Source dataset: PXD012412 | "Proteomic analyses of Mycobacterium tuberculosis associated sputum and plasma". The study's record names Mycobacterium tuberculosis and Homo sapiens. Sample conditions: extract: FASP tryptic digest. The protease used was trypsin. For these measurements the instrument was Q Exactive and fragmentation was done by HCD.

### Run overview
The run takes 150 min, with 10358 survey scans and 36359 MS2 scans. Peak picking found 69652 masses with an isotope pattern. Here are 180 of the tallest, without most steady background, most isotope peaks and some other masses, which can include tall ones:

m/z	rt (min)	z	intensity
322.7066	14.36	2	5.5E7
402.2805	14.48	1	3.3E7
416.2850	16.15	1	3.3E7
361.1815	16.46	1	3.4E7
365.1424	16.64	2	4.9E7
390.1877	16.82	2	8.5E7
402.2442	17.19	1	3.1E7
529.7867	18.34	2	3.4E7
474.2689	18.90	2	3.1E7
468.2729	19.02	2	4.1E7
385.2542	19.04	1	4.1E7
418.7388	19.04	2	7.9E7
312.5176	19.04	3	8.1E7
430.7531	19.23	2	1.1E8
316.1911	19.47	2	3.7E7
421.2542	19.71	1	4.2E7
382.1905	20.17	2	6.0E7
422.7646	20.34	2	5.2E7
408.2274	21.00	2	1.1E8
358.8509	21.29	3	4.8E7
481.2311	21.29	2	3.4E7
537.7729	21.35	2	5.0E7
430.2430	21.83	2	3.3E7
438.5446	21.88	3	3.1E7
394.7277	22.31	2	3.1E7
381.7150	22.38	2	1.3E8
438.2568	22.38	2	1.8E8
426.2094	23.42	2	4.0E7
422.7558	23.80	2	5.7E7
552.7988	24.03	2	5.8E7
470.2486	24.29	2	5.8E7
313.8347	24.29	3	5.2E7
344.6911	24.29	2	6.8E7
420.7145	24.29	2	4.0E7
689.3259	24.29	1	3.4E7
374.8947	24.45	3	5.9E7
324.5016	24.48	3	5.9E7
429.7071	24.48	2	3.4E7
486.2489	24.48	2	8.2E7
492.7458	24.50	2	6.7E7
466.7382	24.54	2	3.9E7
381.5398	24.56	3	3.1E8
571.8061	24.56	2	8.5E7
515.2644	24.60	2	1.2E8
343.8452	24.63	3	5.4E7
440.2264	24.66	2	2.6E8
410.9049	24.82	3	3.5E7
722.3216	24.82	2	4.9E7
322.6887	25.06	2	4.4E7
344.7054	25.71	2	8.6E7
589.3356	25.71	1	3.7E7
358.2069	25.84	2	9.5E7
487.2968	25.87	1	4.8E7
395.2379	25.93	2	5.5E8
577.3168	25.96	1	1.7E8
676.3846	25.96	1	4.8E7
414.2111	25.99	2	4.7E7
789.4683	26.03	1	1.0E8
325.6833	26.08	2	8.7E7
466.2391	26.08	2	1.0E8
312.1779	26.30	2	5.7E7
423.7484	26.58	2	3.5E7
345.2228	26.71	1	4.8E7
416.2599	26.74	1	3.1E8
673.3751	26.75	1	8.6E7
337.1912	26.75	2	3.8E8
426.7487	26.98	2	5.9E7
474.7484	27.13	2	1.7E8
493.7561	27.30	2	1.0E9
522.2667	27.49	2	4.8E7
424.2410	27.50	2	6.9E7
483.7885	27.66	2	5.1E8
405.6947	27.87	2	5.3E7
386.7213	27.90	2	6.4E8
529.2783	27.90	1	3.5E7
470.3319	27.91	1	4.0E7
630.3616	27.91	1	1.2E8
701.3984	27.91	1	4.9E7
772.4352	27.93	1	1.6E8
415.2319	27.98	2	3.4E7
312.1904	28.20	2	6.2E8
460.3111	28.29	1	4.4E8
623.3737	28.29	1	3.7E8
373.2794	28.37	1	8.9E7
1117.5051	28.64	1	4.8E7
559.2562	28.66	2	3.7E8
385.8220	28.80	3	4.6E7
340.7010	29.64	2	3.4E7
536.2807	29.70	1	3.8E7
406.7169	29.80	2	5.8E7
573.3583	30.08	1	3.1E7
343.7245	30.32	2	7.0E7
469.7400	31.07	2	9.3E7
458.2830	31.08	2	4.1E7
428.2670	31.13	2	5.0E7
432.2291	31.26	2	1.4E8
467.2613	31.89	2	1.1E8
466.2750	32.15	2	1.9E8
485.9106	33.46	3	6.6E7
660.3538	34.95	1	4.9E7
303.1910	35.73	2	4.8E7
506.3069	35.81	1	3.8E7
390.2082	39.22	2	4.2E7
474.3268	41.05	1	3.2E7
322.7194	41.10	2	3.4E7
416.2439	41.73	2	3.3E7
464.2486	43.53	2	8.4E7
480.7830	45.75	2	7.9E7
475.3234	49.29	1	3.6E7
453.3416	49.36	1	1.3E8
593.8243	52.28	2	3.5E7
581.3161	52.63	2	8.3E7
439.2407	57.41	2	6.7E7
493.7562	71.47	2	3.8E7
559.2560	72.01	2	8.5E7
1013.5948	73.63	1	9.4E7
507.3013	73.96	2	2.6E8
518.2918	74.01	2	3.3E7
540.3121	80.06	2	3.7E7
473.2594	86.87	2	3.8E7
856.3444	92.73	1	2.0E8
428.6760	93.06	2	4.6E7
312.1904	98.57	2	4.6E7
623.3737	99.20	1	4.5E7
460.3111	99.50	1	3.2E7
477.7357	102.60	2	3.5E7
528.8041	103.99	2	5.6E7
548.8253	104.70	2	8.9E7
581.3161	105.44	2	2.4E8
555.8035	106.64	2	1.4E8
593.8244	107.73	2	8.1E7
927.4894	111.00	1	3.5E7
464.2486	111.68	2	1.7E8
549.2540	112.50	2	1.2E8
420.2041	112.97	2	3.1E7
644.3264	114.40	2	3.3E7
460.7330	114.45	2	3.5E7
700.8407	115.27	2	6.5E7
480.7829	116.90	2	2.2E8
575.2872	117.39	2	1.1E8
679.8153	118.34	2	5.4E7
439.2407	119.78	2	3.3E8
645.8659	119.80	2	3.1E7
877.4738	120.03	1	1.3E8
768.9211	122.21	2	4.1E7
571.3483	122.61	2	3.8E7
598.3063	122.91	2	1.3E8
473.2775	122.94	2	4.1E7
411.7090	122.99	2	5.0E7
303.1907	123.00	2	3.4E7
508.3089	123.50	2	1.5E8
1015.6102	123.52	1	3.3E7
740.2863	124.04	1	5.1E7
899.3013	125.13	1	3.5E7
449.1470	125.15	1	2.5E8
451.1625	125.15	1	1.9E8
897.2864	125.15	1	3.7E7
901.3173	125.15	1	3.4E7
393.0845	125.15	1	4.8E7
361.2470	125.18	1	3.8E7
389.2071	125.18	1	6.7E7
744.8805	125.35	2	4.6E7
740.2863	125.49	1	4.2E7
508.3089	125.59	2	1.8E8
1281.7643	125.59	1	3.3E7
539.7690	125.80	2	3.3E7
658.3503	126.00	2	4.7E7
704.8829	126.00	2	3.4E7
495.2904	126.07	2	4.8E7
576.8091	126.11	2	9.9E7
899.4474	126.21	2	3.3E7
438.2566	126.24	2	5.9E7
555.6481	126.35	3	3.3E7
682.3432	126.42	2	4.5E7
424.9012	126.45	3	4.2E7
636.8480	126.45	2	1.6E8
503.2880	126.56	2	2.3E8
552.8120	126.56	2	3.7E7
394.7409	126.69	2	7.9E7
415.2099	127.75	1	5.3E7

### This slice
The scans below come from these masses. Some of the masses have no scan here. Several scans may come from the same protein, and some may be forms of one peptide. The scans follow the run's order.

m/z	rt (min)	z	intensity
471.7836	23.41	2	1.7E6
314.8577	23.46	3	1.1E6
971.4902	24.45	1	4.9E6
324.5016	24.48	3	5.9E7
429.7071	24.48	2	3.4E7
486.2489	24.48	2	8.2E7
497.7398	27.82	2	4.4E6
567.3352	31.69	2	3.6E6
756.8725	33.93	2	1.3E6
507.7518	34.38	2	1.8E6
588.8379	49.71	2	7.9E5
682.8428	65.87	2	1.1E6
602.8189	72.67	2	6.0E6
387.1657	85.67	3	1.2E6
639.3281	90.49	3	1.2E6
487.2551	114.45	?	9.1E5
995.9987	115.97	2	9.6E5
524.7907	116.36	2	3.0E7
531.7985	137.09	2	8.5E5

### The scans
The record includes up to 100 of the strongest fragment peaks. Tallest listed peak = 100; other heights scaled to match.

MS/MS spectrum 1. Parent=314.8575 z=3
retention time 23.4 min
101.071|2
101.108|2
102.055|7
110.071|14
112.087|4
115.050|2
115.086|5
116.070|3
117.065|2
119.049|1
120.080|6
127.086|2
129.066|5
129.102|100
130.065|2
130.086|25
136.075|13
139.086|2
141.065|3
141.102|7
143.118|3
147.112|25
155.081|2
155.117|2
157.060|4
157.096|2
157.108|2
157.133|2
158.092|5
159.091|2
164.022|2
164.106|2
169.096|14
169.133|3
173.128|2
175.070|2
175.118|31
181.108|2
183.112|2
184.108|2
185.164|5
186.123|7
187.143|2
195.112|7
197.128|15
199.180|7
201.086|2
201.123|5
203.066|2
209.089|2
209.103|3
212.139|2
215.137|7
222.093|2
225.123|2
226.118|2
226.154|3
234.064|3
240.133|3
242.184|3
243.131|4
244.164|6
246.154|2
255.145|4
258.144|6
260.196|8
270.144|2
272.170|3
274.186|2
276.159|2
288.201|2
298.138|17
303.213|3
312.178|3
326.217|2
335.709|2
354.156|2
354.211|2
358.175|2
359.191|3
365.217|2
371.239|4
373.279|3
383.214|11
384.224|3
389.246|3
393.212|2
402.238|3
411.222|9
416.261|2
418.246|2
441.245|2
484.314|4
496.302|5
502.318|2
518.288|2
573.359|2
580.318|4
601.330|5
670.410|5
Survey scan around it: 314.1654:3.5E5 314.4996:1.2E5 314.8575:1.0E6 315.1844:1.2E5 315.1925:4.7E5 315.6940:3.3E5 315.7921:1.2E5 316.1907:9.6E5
Best match: SGKPAELLK [0.99]
From: Transketolase (TKT, P29401)
Assigned peaks:
imm. K	101.108
imm. E	102.055
a2	117.065
y1-H2O	129.102
y1-NH3	130.086
y1	147.112
y3++	187.143
y2-H2O	242.184
b3-H2O	255.145
y2	260.196
y6++	335.709
y3	373.279
b5	441.245
y4-H2O	484.314
y4	502.318
y5	573.359
y6	670.410

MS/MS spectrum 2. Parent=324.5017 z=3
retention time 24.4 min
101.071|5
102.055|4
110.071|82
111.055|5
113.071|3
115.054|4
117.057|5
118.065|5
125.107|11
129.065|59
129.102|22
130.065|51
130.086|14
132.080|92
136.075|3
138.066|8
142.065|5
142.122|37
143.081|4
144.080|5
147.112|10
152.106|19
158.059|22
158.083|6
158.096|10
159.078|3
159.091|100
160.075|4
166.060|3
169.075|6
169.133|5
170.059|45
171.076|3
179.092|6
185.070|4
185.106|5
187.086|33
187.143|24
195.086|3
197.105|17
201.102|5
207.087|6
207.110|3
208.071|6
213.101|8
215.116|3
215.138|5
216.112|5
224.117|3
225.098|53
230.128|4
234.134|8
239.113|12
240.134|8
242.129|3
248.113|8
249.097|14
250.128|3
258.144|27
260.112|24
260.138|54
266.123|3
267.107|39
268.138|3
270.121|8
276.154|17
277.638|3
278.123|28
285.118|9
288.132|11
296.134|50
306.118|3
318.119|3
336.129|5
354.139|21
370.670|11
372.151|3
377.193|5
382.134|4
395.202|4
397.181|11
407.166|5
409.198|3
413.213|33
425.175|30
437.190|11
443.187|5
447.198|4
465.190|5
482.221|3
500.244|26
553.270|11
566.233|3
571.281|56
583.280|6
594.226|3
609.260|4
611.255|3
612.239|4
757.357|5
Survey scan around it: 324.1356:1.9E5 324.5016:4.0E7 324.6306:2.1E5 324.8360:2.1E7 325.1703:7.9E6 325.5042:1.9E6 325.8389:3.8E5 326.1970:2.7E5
Best match: LTWASHEK [0.99]
From: Protein S100-A9 (S100A9, P06702)
Assigned peaks:
imm. E	102.055
imm. H	110.071
y1-H2O	129.102
y1-NH3	130.086
y1	147.112
imm. W	159.091
a2	187.143
y3++	207.110
b2	215.138
y2-H2O	258.144
y2	276.154
internal ASH-H2O	278.123
internal ASH	296.134
internal SHE-H2O	336.129
internal SHE	354.139
y6-NH3++	370.670
y3-H2O	395.202
y3	413.213
internal ASHE	425.175
y4	500.244
y5-H2O	553.270
y5	571.281
y6	757.357

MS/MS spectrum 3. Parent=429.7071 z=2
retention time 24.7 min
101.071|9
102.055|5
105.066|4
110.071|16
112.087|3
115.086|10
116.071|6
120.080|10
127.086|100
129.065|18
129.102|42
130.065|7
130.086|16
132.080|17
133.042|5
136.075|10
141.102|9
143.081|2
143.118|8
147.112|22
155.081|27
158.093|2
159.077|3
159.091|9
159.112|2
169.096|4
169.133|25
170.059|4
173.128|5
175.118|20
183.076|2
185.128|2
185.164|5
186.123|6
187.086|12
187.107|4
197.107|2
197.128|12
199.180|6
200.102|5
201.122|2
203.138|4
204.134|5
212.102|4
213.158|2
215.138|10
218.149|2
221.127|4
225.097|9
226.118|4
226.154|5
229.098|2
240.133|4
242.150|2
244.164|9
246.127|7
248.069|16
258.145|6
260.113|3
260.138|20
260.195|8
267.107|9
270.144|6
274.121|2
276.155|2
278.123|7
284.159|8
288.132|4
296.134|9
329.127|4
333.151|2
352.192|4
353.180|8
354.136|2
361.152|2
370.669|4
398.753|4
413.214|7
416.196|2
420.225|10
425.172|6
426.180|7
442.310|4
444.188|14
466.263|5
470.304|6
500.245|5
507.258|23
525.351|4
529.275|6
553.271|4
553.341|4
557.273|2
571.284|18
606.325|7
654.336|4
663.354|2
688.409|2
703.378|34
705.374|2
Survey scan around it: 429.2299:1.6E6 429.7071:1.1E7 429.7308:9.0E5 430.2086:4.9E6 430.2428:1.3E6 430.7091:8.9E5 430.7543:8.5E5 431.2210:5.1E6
Relative to scan 2, this peptide measures about 113.08 Da lighter. The two peak together, so the shorter may have broken off the longer in the ion source. The peaks in common include scan 2's y1, y2, y3, y4 and y5.
Best match: TWASHEK [0.80]
From: Protein S100-A9 (S100A9, P06702), if the peptide is right
Assigned peaks:
imm. E	102.055
imm. H	110.071
y1-H2O	129.102
y1-NH3	130.086
y1	147.112
imm. W	159.091
y2-H2O	258.145
a2	260.138
y2	276.155
b2	288.132
y6-NH3++	370.669
y3	413.214
y4	500.245
y5-H2O	553.271
y5	571.284

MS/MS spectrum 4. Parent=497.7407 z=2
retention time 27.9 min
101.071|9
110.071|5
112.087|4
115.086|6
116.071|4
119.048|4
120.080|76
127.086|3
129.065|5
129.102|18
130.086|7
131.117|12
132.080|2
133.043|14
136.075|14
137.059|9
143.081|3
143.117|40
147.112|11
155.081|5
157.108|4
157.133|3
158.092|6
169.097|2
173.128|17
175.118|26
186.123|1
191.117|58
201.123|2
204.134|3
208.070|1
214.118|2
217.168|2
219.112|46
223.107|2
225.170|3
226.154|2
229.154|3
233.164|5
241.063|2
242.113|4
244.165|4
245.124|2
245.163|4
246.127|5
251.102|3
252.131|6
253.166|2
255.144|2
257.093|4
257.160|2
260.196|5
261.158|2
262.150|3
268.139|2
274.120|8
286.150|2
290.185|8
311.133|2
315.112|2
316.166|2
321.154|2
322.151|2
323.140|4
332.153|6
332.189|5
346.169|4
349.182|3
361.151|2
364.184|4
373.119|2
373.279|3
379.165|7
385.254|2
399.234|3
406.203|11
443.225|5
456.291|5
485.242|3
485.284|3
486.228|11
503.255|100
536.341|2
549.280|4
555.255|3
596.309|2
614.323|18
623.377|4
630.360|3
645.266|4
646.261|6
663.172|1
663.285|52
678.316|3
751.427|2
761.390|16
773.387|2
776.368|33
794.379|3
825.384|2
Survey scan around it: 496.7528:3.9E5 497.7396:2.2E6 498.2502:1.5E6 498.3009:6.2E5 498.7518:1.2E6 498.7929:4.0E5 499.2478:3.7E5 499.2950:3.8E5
Best match: AFIC(+57.02)PGSSR [0.99]
From: Hemopexin (HPX, P02790)
Assigned peaks:
imm. R-NH3	112.087
imm. F	120.080
internal PG-CO	127.086
imm. C(cam)	133.043
internal PG	155.081
y1-H2O	157.108
y1-NH3	158.092
y1	175.118
a2	191.117
b2	219.112
internal FI-CO	233.164
internal PGS	242.113
y2-NH3	245.124
internal IC(+57.02)-CO	246.127
y5++	252.131
internal FI	261.158
y2	262.150
internal IC(+57.02)	274.120
internal C(+57.02)PG	315.112
y6-H2O++	323.140
y3	349.182
y4	406.203
y5-H2O	485.242
y5-NH3	486.228
y5	503.255
y6-NH3	646.261
y6	663.285
y7	776.368

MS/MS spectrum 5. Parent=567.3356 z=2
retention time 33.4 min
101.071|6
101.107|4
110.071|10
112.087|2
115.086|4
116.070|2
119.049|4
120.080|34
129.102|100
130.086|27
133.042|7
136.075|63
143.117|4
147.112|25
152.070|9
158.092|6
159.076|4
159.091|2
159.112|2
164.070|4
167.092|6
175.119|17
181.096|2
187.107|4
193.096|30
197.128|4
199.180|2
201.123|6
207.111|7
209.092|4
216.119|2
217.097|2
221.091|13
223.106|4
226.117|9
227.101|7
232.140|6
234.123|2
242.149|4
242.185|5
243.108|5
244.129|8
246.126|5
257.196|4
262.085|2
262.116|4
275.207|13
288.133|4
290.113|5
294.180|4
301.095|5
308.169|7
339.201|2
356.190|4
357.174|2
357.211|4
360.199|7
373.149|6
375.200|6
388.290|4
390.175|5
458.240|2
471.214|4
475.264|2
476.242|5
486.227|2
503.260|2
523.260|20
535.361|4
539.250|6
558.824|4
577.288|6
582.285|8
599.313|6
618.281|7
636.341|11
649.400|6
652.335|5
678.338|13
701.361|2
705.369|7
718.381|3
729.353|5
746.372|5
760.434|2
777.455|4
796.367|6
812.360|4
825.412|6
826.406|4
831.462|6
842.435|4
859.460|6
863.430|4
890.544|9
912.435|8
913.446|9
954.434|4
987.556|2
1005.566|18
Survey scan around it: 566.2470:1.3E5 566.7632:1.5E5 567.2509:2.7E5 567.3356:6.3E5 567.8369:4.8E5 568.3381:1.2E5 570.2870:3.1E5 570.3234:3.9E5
Best match: KDLQNFLKK [0.99]
From: Protein S100-A9 (S100A9, P06702)
Assigned peaks:
imm. Q	101.071
a1	101.107
imm. F	120.080
y1-H2O	129.102
y1-NH3	130.086
y1	147.112
b2-H2O	226.117
b2-NH3	227.101
b2	244.129
y2-H2O	257.196
y2	275.207
b3-H2O	339.201
internal LQN	356.190
internal DLQ	357.174
b3	357.211
y3	388.290
internal QNF	390.175
internal DLQN	471.214
internal LQNF	503.260
y4	535.361
precursor-NH3++	558.824
b5-NH3	582.285
b5	599.313
y5	649.400
a6	718.381
b6-NH3	729.353
b6	746.372
y6-NH3	760.434
y6	777.455
a7	831.462
b7-NH3	842.435
b7	859.460
y7	890.544
b8	987.556
y8	1005.566
Probably co-isolated: GYSFTTTAER/2 at m/z 566.76, with y1 175.119, b2 221.091, y3 375.200, y4 476.242, y5 577.288, y6 678.338, y8 912.435

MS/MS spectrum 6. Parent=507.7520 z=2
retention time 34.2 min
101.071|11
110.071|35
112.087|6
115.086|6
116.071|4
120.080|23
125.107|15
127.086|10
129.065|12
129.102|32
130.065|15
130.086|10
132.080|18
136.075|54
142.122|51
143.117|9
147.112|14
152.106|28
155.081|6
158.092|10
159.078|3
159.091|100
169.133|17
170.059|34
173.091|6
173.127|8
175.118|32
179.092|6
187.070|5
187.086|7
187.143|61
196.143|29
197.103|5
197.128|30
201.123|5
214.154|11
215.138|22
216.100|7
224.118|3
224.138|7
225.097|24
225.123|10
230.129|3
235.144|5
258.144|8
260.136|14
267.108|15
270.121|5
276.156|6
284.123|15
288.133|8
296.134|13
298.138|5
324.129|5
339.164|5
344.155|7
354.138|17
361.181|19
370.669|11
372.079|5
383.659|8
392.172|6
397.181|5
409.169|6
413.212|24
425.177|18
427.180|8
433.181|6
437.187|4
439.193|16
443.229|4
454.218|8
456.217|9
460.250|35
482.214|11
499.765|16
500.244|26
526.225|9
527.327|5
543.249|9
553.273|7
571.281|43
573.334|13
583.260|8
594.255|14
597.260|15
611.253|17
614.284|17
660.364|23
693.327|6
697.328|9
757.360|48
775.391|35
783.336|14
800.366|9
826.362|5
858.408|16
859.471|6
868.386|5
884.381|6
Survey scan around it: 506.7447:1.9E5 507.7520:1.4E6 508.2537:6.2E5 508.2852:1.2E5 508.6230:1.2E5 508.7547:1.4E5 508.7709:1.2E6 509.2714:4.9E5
Relative to scan 2, the neutral mass is about 43.01 Da heavier. Shared peaks include that scan's y1, y2, y3, y4, y5 and y6. Shifted by that mass: that scan's b2 to 258.144.
Best match: (+43.01)-LTWASHEK [0.60]
From: Protein S100-A9 (S100A9, P06702), if the peptide is right
Assigned peaks:
imm. H	110.071
a1	129.102
y1-NH3	130.086
y1	147.112
imm. W	159.091
b2	258.144
y2	276.156
internal ASH	296.134
internal SHE	354.138
y6-NH3++	370.669
y3	413.212
internal ASHE	425.177
internal WASH	482.214
y4	500.244
y5-H2O	553.273
y5	571.281
y6	757.360
y7	858.408
b7	868.386

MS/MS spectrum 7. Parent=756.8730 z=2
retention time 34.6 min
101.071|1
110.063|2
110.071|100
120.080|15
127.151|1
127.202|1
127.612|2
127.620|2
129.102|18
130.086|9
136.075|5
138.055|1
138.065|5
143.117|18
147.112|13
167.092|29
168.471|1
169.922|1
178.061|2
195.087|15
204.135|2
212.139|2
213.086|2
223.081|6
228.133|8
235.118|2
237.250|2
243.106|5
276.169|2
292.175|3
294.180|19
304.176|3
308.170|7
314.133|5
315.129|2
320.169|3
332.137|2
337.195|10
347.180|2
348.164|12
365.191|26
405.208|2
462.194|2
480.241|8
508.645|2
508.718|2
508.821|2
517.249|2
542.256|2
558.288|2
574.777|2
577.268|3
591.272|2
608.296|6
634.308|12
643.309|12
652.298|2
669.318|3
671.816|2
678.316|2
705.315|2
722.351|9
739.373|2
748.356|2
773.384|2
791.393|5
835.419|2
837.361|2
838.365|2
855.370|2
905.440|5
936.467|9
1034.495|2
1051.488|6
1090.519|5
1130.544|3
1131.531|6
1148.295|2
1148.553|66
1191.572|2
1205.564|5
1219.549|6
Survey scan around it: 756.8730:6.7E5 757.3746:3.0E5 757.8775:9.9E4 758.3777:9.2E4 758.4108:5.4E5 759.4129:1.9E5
Best match: (+57.02)-LGHPDTLNQGEFK [0.80]
From: Protein S100-A9 (S100A9, P06702), if the peptide is right
Assigned peaks:
imm. Q	101.071
imm. H	110.071
imm. F	120.080
y1-H2O	129.102
y1-NH3	130.086
a1	143.117
y1	147.112
internal GH-CO	167.092
internal GH	195.087
internal PD	213.086
b2	228.133
internal HP	235.118
internal NQ	243.106
y2-H2O	276.169
y2	294.180
internal PDT	314.133
internal QGE	315.129
a3	337.195
b3-H2O	347.180
b3	365.191
y3-H2O	405.208
internal QGEF	462.194
y4	480.241
b9++	517.249
y10++	574.777
b5	577.268
y5-NH3	591.272
y5	608.296
y11-H2O++	634.308
y11++	643.309
internal PDTLNQ	669.318
y12++	671.816
b6	678.316
y6-NH3	705.315
y6	722.351
precursor-NH3++	748.356
b7-H2O	773.384
b7	791.393
y7	835.419
b8	905.440
y8	936.467
y9	1051.488
b10	1090.519
y10-H2O	1130.544
y10-NH3	1131.531
y10	1148.553
a11	1191.572
b11	1219.549

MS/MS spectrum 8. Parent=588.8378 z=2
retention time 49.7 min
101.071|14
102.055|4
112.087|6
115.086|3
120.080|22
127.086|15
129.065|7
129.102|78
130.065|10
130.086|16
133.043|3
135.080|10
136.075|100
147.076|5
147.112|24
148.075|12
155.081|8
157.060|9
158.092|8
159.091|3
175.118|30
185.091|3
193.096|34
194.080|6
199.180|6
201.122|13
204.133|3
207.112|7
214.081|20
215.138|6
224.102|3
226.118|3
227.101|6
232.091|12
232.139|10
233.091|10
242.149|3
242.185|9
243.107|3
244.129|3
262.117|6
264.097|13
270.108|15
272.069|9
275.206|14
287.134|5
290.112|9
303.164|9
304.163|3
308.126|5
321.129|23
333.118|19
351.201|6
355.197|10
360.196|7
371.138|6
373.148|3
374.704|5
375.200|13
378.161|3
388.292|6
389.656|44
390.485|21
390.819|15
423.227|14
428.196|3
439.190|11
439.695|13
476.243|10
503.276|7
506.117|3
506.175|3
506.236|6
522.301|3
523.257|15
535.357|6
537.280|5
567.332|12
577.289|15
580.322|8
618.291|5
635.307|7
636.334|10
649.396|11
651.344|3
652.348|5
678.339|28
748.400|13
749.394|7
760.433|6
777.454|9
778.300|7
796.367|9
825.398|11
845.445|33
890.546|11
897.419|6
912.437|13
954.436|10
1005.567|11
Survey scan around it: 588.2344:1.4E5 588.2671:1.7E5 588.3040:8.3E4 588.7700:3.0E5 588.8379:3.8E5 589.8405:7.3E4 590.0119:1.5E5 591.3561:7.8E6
Best match: K(+43.01)DLQNFLKK [0.20] or (+43.01)-KDLQNFLKK [0.20]
From: Protein S100-A9 (S100A9, P06702), if the peptide is right
Assigned peaks for the leading candidate:
imm. Q	101.071
imm. F	120.080
y1-H2O	129.102
y1-NH3	130.086
y1	147.112
b2-NH3	270.108
y2	275.206
b2	287.134
y3	388.292
y4	535.357
precursor-NH3++	580.322
y5	649.396
y6-NH3	760.433
y6	777.454
y7	890.546
y8	1005.567

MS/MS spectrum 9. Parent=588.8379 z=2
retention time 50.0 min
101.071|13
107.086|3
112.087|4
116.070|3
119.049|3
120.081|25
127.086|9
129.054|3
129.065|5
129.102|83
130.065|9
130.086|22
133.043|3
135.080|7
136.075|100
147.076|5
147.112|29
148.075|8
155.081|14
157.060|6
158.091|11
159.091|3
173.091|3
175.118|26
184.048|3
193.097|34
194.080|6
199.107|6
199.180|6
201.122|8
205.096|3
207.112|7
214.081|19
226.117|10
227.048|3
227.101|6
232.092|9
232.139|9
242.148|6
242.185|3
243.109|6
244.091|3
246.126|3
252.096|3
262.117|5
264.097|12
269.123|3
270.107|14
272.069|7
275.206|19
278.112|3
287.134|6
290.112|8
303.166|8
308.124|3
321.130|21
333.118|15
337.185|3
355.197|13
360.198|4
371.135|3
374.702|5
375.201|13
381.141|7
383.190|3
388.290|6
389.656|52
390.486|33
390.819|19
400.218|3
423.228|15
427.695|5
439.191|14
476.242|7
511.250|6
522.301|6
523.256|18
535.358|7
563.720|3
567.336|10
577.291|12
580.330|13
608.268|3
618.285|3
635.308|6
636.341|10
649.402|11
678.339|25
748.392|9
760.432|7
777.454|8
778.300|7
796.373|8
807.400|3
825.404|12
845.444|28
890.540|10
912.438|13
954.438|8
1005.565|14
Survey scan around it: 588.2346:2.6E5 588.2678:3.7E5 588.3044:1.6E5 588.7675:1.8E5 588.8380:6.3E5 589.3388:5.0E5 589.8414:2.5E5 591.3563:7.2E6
Compared with scan 5, this peptide measures about 43.00 Da heavier. The peaks in common include that scan's y1, y2, y3, y4, y5, y6, y7 and y8. Moved by the same mass: that scan's b2 to 287.134, b3 to 400.218.
Best match: (+43.01)-KDLQNFLKK [0.85]
From: Protein S100-A9 (S100A9, P06702)
Assigned peaks:
imm. Q	101.071
imm. F	120.081
y1-H2O	129.102
y1-NH3	130.086
y1	147.112
b2-H2O	269.123
b2-NH3	270.107
y2	275.206
b2	287.134
b3-NH3	383.190
y3	388.290
b3	400.218
b4-NH3	511.250
y4	535.358
precursor-NH3++	580.330
y5	649.402
y6-NH3	760.432
y6	777.454
y7	890.540
y8	1005.565

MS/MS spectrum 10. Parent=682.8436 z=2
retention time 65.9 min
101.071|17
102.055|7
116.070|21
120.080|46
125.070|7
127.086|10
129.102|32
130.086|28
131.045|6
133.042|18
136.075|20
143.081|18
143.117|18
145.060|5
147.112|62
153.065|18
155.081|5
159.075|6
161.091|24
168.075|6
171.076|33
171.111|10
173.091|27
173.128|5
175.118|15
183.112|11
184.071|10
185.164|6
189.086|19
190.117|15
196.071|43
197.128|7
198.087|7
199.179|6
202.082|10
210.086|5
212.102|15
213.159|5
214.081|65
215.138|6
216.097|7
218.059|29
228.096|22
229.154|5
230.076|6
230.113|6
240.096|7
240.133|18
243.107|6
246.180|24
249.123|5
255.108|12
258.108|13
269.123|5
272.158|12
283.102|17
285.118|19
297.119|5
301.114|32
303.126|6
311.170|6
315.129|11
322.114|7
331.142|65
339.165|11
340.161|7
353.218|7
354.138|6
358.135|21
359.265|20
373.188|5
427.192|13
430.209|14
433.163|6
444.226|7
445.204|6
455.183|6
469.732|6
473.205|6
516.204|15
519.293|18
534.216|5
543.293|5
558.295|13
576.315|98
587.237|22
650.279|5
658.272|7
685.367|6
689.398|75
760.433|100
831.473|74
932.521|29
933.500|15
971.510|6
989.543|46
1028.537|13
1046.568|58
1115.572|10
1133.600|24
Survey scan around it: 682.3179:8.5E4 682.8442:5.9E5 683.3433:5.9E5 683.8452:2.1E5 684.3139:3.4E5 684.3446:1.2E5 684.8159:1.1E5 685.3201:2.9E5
Best match: (+43.01)-STSGGTAALGC(+57.02)LVK [0.85]
From: Immunoglobulin gamma-1 heavy chain (P0DOX5) (or a close relative)
Assigned peaks:
y1-H2O	129.102
y1-NH3	130.086
b1	131.045
imm. C(cam)	133.042
internal AA	143.081
internal LG-CO	143.117
internal SG	145.060
y1	147.112
internal TA-H2O	155.081
internal GT	159.075
internal TS-CO	161.091
internal TS-H2O	171.076
internal LG	171.111
internal TA	173.091
internal SGG-H2O	184.071
internal LV-CO	185.164
internal TS	189.086
internal GGT-H2O	198.087
internal SGG	202.082
internal GTA-H2O	212.102
internal LV	213.159
b2-H2O	214.081
internal GGT	216.097
internal GC(+57.02)	218.059
y2-NH3	229.154
internal GTA	230.113
y2	246.180
b3-H2O	301.114
internal LGC(+57.02)	331.142
b4-H2O	358.135
y3	359.265
internal C(+57.02)LV	373.188
internal GC(+57.02)LV	430.209
b5	433.163
internal LGC(+57.02)L	444.226
b6-H2O	516.204
y4	519.293
b6	534.216
y12-H2O++	558.295
y5	576.315
b7-H2O	587.237
b8-H2O	658.272
y6	689.398
y7	760.433
y8	831.473
y9	932.521
y10	989.543
y11-H2O	1028.537
y11	1046.568
y12-H2O	1115.572
y12	1133.600

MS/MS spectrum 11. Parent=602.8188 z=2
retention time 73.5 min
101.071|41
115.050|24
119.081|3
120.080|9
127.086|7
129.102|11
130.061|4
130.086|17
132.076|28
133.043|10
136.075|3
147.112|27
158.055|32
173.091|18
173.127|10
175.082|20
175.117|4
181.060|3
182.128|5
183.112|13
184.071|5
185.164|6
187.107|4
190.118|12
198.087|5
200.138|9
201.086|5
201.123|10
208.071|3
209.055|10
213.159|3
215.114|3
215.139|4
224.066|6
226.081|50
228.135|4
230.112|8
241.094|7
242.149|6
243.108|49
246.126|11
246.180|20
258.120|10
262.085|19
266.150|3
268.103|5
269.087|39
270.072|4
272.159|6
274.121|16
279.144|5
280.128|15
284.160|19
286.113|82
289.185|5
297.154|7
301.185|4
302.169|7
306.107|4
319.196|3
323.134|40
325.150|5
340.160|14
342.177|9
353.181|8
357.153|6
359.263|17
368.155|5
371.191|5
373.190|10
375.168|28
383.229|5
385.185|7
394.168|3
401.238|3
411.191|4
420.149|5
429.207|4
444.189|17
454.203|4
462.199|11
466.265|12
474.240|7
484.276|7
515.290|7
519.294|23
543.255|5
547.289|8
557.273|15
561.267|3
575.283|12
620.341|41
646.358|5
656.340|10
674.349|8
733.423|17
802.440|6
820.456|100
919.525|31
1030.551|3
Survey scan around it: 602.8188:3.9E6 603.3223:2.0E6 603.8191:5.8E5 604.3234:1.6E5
Best match: (+43.01)-NQVSLTC(+57.02)LVK [0.85]
From: Immunoglobulin gamma-1 heavy chain (P0DOX5) (or a close relative)
Assigned peaks:
imm. Q	101.071
y1-H2O	129.102
a1	130.061
y1-NH3	130.086
imm. C(cam)	133.043
y1	147.112
b1	158.055
y2	246.180
a2	258.120
b2-H2O	268.103
b2-NH3	269.087
internal SLT-H2O	284.160
b2	286.113
internal SLT	302.169
y3	359.263
b3-NH3	368.155
internal C(+57.02)LV	373.190
internal LTC(+57.02)	375.168
b3	385.185
internal VSLT	401.238
b4-H2O	454.203
internal SLTC(+57.02)	462.199
internal TC(+57.02)LV	474.240
y9-H2O++	515.290
y4	519.294
y5	620.341
y6	733.423
y7-H2O	802.440
y7	820.456
y8	919.525
y9-NH3	1030.551

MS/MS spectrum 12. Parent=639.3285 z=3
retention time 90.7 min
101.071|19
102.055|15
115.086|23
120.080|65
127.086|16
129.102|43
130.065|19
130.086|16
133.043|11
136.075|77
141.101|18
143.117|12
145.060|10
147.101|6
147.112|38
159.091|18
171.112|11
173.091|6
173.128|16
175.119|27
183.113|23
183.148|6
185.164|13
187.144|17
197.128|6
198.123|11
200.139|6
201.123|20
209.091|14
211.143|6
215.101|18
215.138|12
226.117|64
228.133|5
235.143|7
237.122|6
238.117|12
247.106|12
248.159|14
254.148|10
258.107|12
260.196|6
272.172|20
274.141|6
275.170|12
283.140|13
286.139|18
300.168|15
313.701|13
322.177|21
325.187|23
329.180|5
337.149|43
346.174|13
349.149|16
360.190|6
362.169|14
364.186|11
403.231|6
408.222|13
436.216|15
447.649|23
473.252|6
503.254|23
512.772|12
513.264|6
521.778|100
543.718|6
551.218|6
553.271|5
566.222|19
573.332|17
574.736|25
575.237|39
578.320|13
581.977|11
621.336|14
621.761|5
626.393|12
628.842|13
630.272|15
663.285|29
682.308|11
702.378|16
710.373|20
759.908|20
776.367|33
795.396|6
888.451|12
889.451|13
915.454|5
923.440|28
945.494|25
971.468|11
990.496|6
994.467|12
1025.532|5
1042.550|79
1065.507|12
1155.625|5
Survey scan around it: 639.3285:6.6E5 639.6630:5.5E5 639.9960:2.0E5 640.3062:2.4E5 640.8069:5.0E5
Best match: (+43.01)-EPQVYTLPPSRDELTK [0.65]
From: Immunoglobulin gamma-1 heavy chain (P0DOX5) (or a close relative), if the peptide is right
Assigned peaks:
imm. Q	101.071
imm. E	102.055
y1-H2O	129.102
y1-NH3	130.086
imm. Y	136.075
a1	145.060
y1	147.112
y2	248.159
internal PQV	325.187
internal VYT-H2O	346.174
internal VYT	364.186
y8++	473.252
y9-H2O++	512.772
y9-NH3++	513.264
y9++	521.778
internal PPSRD	553.271
y10++	578.320
y15+++	581.977
y11++	628.842
internal PPSRDE	682.308
internal PQVYTL	702.378
y12++	710.373
y13++	759.908
y8	945.494
b8	971.468
y9-NH3	1025.532
y9	1042.550
y10	1155.625

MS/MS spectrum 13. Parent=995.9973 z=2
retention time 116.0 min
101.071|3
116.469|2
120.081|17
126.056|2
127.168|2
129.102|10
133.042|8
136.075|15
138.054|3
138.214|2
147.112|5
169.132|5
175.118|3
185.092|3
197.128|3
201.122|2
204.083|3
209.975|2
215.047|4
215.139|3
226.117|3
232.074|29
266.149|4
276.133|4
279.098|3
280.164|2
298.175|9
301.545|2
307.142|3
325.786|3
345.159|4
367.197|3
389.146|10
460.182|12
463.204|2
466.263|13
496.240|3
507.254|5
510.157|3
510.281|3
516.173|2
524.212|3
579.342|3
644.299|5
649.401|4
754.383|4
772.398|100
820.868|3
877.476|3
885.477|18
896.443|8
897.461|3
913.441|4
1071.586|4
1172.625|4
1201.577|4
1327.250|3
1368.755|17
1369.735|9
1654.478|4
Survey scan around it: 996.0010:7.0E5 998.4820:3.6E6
Best match: AC(+57.02)LDYPVTSVLPPASLC(+57.02)K [0.99]
From: Pituitary tumor-transforming gene 1 protein-interacting protein (PTTG1IP, P53801)
Assigned peaks:
y1-H2O	129.102
imm. C(cam)	133.042
imm. Y	136.075
y1	147.112
internal PV-CO	169.132
internal PV	197.128
internal VT	201.122
a2	204.083
b2	232.074
internal PPA	266.149
internal DY	279.098
internal PVT-H2O	280.164
internal PVT	298.175
y2	307.142
b3	345.159
internal C(+57.02)LD	389.146
b4	460.182
internal PPASL	466.263
y4	507.254
y7-H2O	754.383
y7	772.398
y8	885.477
y10	1071.586
y11	1172.625
b11-H2O	1201.577
y13	1368.755

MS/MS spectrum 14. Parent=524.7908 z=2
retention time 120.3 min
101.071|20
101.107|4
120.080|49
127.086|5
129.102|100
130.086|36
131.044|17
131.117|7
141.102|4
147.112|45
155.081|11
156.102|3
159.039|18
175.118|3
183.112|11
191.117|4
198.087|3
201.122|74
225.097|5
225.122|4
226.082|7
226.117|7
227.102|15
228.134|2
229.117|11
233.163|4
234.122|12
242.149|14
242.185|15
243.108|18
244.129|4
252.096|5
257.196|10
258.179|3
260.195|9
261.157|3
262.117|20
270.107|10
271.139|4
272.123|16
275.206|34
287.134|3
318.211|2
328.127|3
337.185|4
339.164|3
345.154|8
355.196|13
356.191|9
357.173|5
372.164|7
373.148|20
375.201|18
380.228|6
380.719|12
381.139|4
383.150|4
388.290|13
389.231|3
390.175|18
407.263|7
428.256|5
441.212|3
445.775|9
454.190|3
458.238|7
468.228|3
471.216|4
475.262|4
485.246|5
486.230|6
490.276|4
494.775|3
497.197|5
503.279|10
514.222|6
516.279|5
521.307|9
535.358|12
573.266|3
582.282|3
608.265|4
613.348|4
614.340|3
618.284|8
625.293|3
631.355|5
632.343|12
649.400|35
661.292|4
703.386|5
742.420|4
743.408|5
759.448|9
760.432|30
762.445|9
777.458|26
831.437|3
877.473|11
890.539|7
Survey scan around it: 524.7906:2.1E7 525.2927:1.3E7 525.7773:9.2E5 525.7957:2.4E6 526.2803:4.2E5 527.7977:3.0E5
Compared with scan 9, the neutral mass is about 128.09 Da lighter. The peaks in common include that scan's y1, y2, y3, y4, y5, y6 and y7. Shifted by that mass: that scan's b2 to 159.039 (b1 here), b3 to 272.123 (b2 here).
Best match: (+43.01)-DLQNFLKK [0.85]
From: Protein S100-A9 (S100A9, P06702)
Assigned peaks:
imm. Q	101.071
imm. K	101.107
imm. F	120.080
y1-H2O	129.102
y1-NH3	130.086
a1	131.044
y1	147.112
b1	159.039
a2	244.129
y2-H2O	257.196
y2-NH3	258.179
b2	272.123
y2	275.206
internal LQN	356.191
internal NFL	375.201
y6-NH3++	380.719
y3	388.290
y6++	389.231
internal QNF	390.175
y7++	445.775
a4	486.230
b4-NH3	497.197
b4	514.222
precursor-NH3++	516.279
y4	535.358
y5	649.400
b5	661.292
y6-NH3	760.432
y6	777.458
y7	890.539

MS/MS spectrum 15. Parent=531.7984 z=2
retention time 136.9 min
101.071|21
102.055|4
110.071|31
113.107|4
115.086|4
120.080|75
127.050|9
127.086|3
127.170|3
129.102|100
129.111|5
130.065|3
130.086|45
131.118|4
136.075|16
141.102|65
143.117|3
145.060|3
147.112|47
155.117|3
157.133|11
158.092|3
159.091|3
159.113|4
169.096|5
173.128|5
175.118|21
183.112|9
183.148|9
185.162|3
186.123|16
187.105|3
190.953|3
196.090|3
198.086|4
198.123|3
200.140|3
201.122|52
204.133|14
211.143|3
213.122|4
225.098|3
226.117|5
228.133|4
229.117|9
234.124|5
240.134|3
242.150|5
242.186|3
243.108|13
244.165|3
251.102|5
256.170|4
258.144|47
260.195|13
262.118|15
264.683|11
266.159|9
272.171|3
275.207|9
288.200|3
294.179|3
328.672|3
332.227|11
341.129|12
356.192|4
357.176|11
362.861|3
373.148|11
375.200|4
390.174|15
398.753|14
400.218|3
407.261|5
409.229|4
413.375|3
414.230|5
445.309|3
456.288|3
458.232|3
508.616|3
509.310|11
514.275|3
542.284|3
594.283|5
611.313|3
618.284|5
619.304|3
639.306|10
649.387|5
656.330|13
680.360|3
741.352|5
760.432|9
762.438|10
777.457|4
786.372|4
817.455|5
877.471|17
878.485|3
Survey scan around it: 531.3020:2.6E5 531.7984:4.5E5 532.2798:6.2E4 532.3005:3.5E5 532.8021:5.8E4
Best match: (+57.02)-KDLQNFLK [0.65] or K(+57.02)DLQNFLK [0.25]
From: Protein S100-A9 (S100A9, P06702)
Assigned peaks for the leading candidate:
imm. Q	101.071
imm. F	120.080
y1-H2O	129.102
y1-NH3	130.086
y1	147.112
b1	186.123
y2-H2O	242.186
y2	260.195
b5++	328.672
internal LQN	356.192
internal DLQ	357.176
internal NFL	375.200
internal QNF	390.174
y3	407.261
b3	414.230
b4	542.284
b5-NH3	639.306
b5	656.330
y6	762.438
b6-NH3	786.372
y7	877.471

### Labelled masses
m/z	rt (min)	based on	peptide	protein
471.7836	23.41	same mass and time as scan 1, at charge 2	SGKPAELLK	TKT
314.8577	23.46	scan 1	SGKPAELLK	TKT
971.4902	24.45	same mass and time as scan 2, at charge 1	LTWASHEK	S100A9
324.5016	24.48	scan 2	LTWASHEK	S100A9
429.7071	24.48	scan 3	TWASHEK (uncertain)	S100A9, if the peptide is right
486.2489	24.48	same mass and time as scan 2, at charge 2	LTWASHEK	S100A9
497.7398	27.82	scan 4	AFIC(+57.02)PGSSR	HPX
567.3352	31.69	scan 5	KDLQNFLKK	S100A9
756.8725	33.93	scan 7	(+57.02)-LGHPDTLNQGEFK (uncertain)	S100A9, if the peptide is right
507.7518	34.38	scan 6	(+43.01)-LTWASHEK (uncertain)	S100A9, if the peptide is right
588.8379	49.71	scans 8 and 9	(+43.01)-KDLQNFLKK	S100A9
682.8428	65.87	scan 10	(+43.01)-STSGGTAALGC(+57.02)LVK	Immunoglobulin gamma-1 heavy chain (P0DOX5) (or a close relative)
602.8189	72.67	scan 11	(+43.01)-NQVSLTC(+57.02)LVK	Immunoglobulin gamma-1 heavy chain (P0DOX5) (or a close relative)
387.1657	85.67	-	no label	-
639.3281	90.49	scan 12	(+43.01)-EPQVYTLPPSRDELTK (uncertain)	Immunoglobulin gamma-1 heavy chain (P0DOX5) (or a close relative), if the peptide is right
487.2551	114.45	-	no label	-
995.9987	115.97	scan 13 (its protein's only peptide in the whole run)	AC(+57.02)LDYPVTSVLPPASLC(+57.02)K	PTTG1IP (rests on one peptide)
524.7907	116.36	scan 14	(+43.01)-DLQNFLKK	S100A9
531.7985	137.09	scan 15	(+57.02)-KDLQNFLK (site uncertain)	S100A9

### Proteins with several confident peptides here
- Scans 2, 5, 9, 14 and 15: 4 peptides of Protein S100-A9 (S100A9, P06702). These scans cover residues 43-51 and 86-93 of its 114 residues. Scans 3, 6, 7 and 8 may belong here too.
- Scans 10 and 11: 2 peptides of Immunoglobulin gamma-1 heavy chain (P0DOX5). These scans cover residues 136-149 and 363-372 of its 449 residues. Each could also come from a close relative. Scan 12 may belong here too.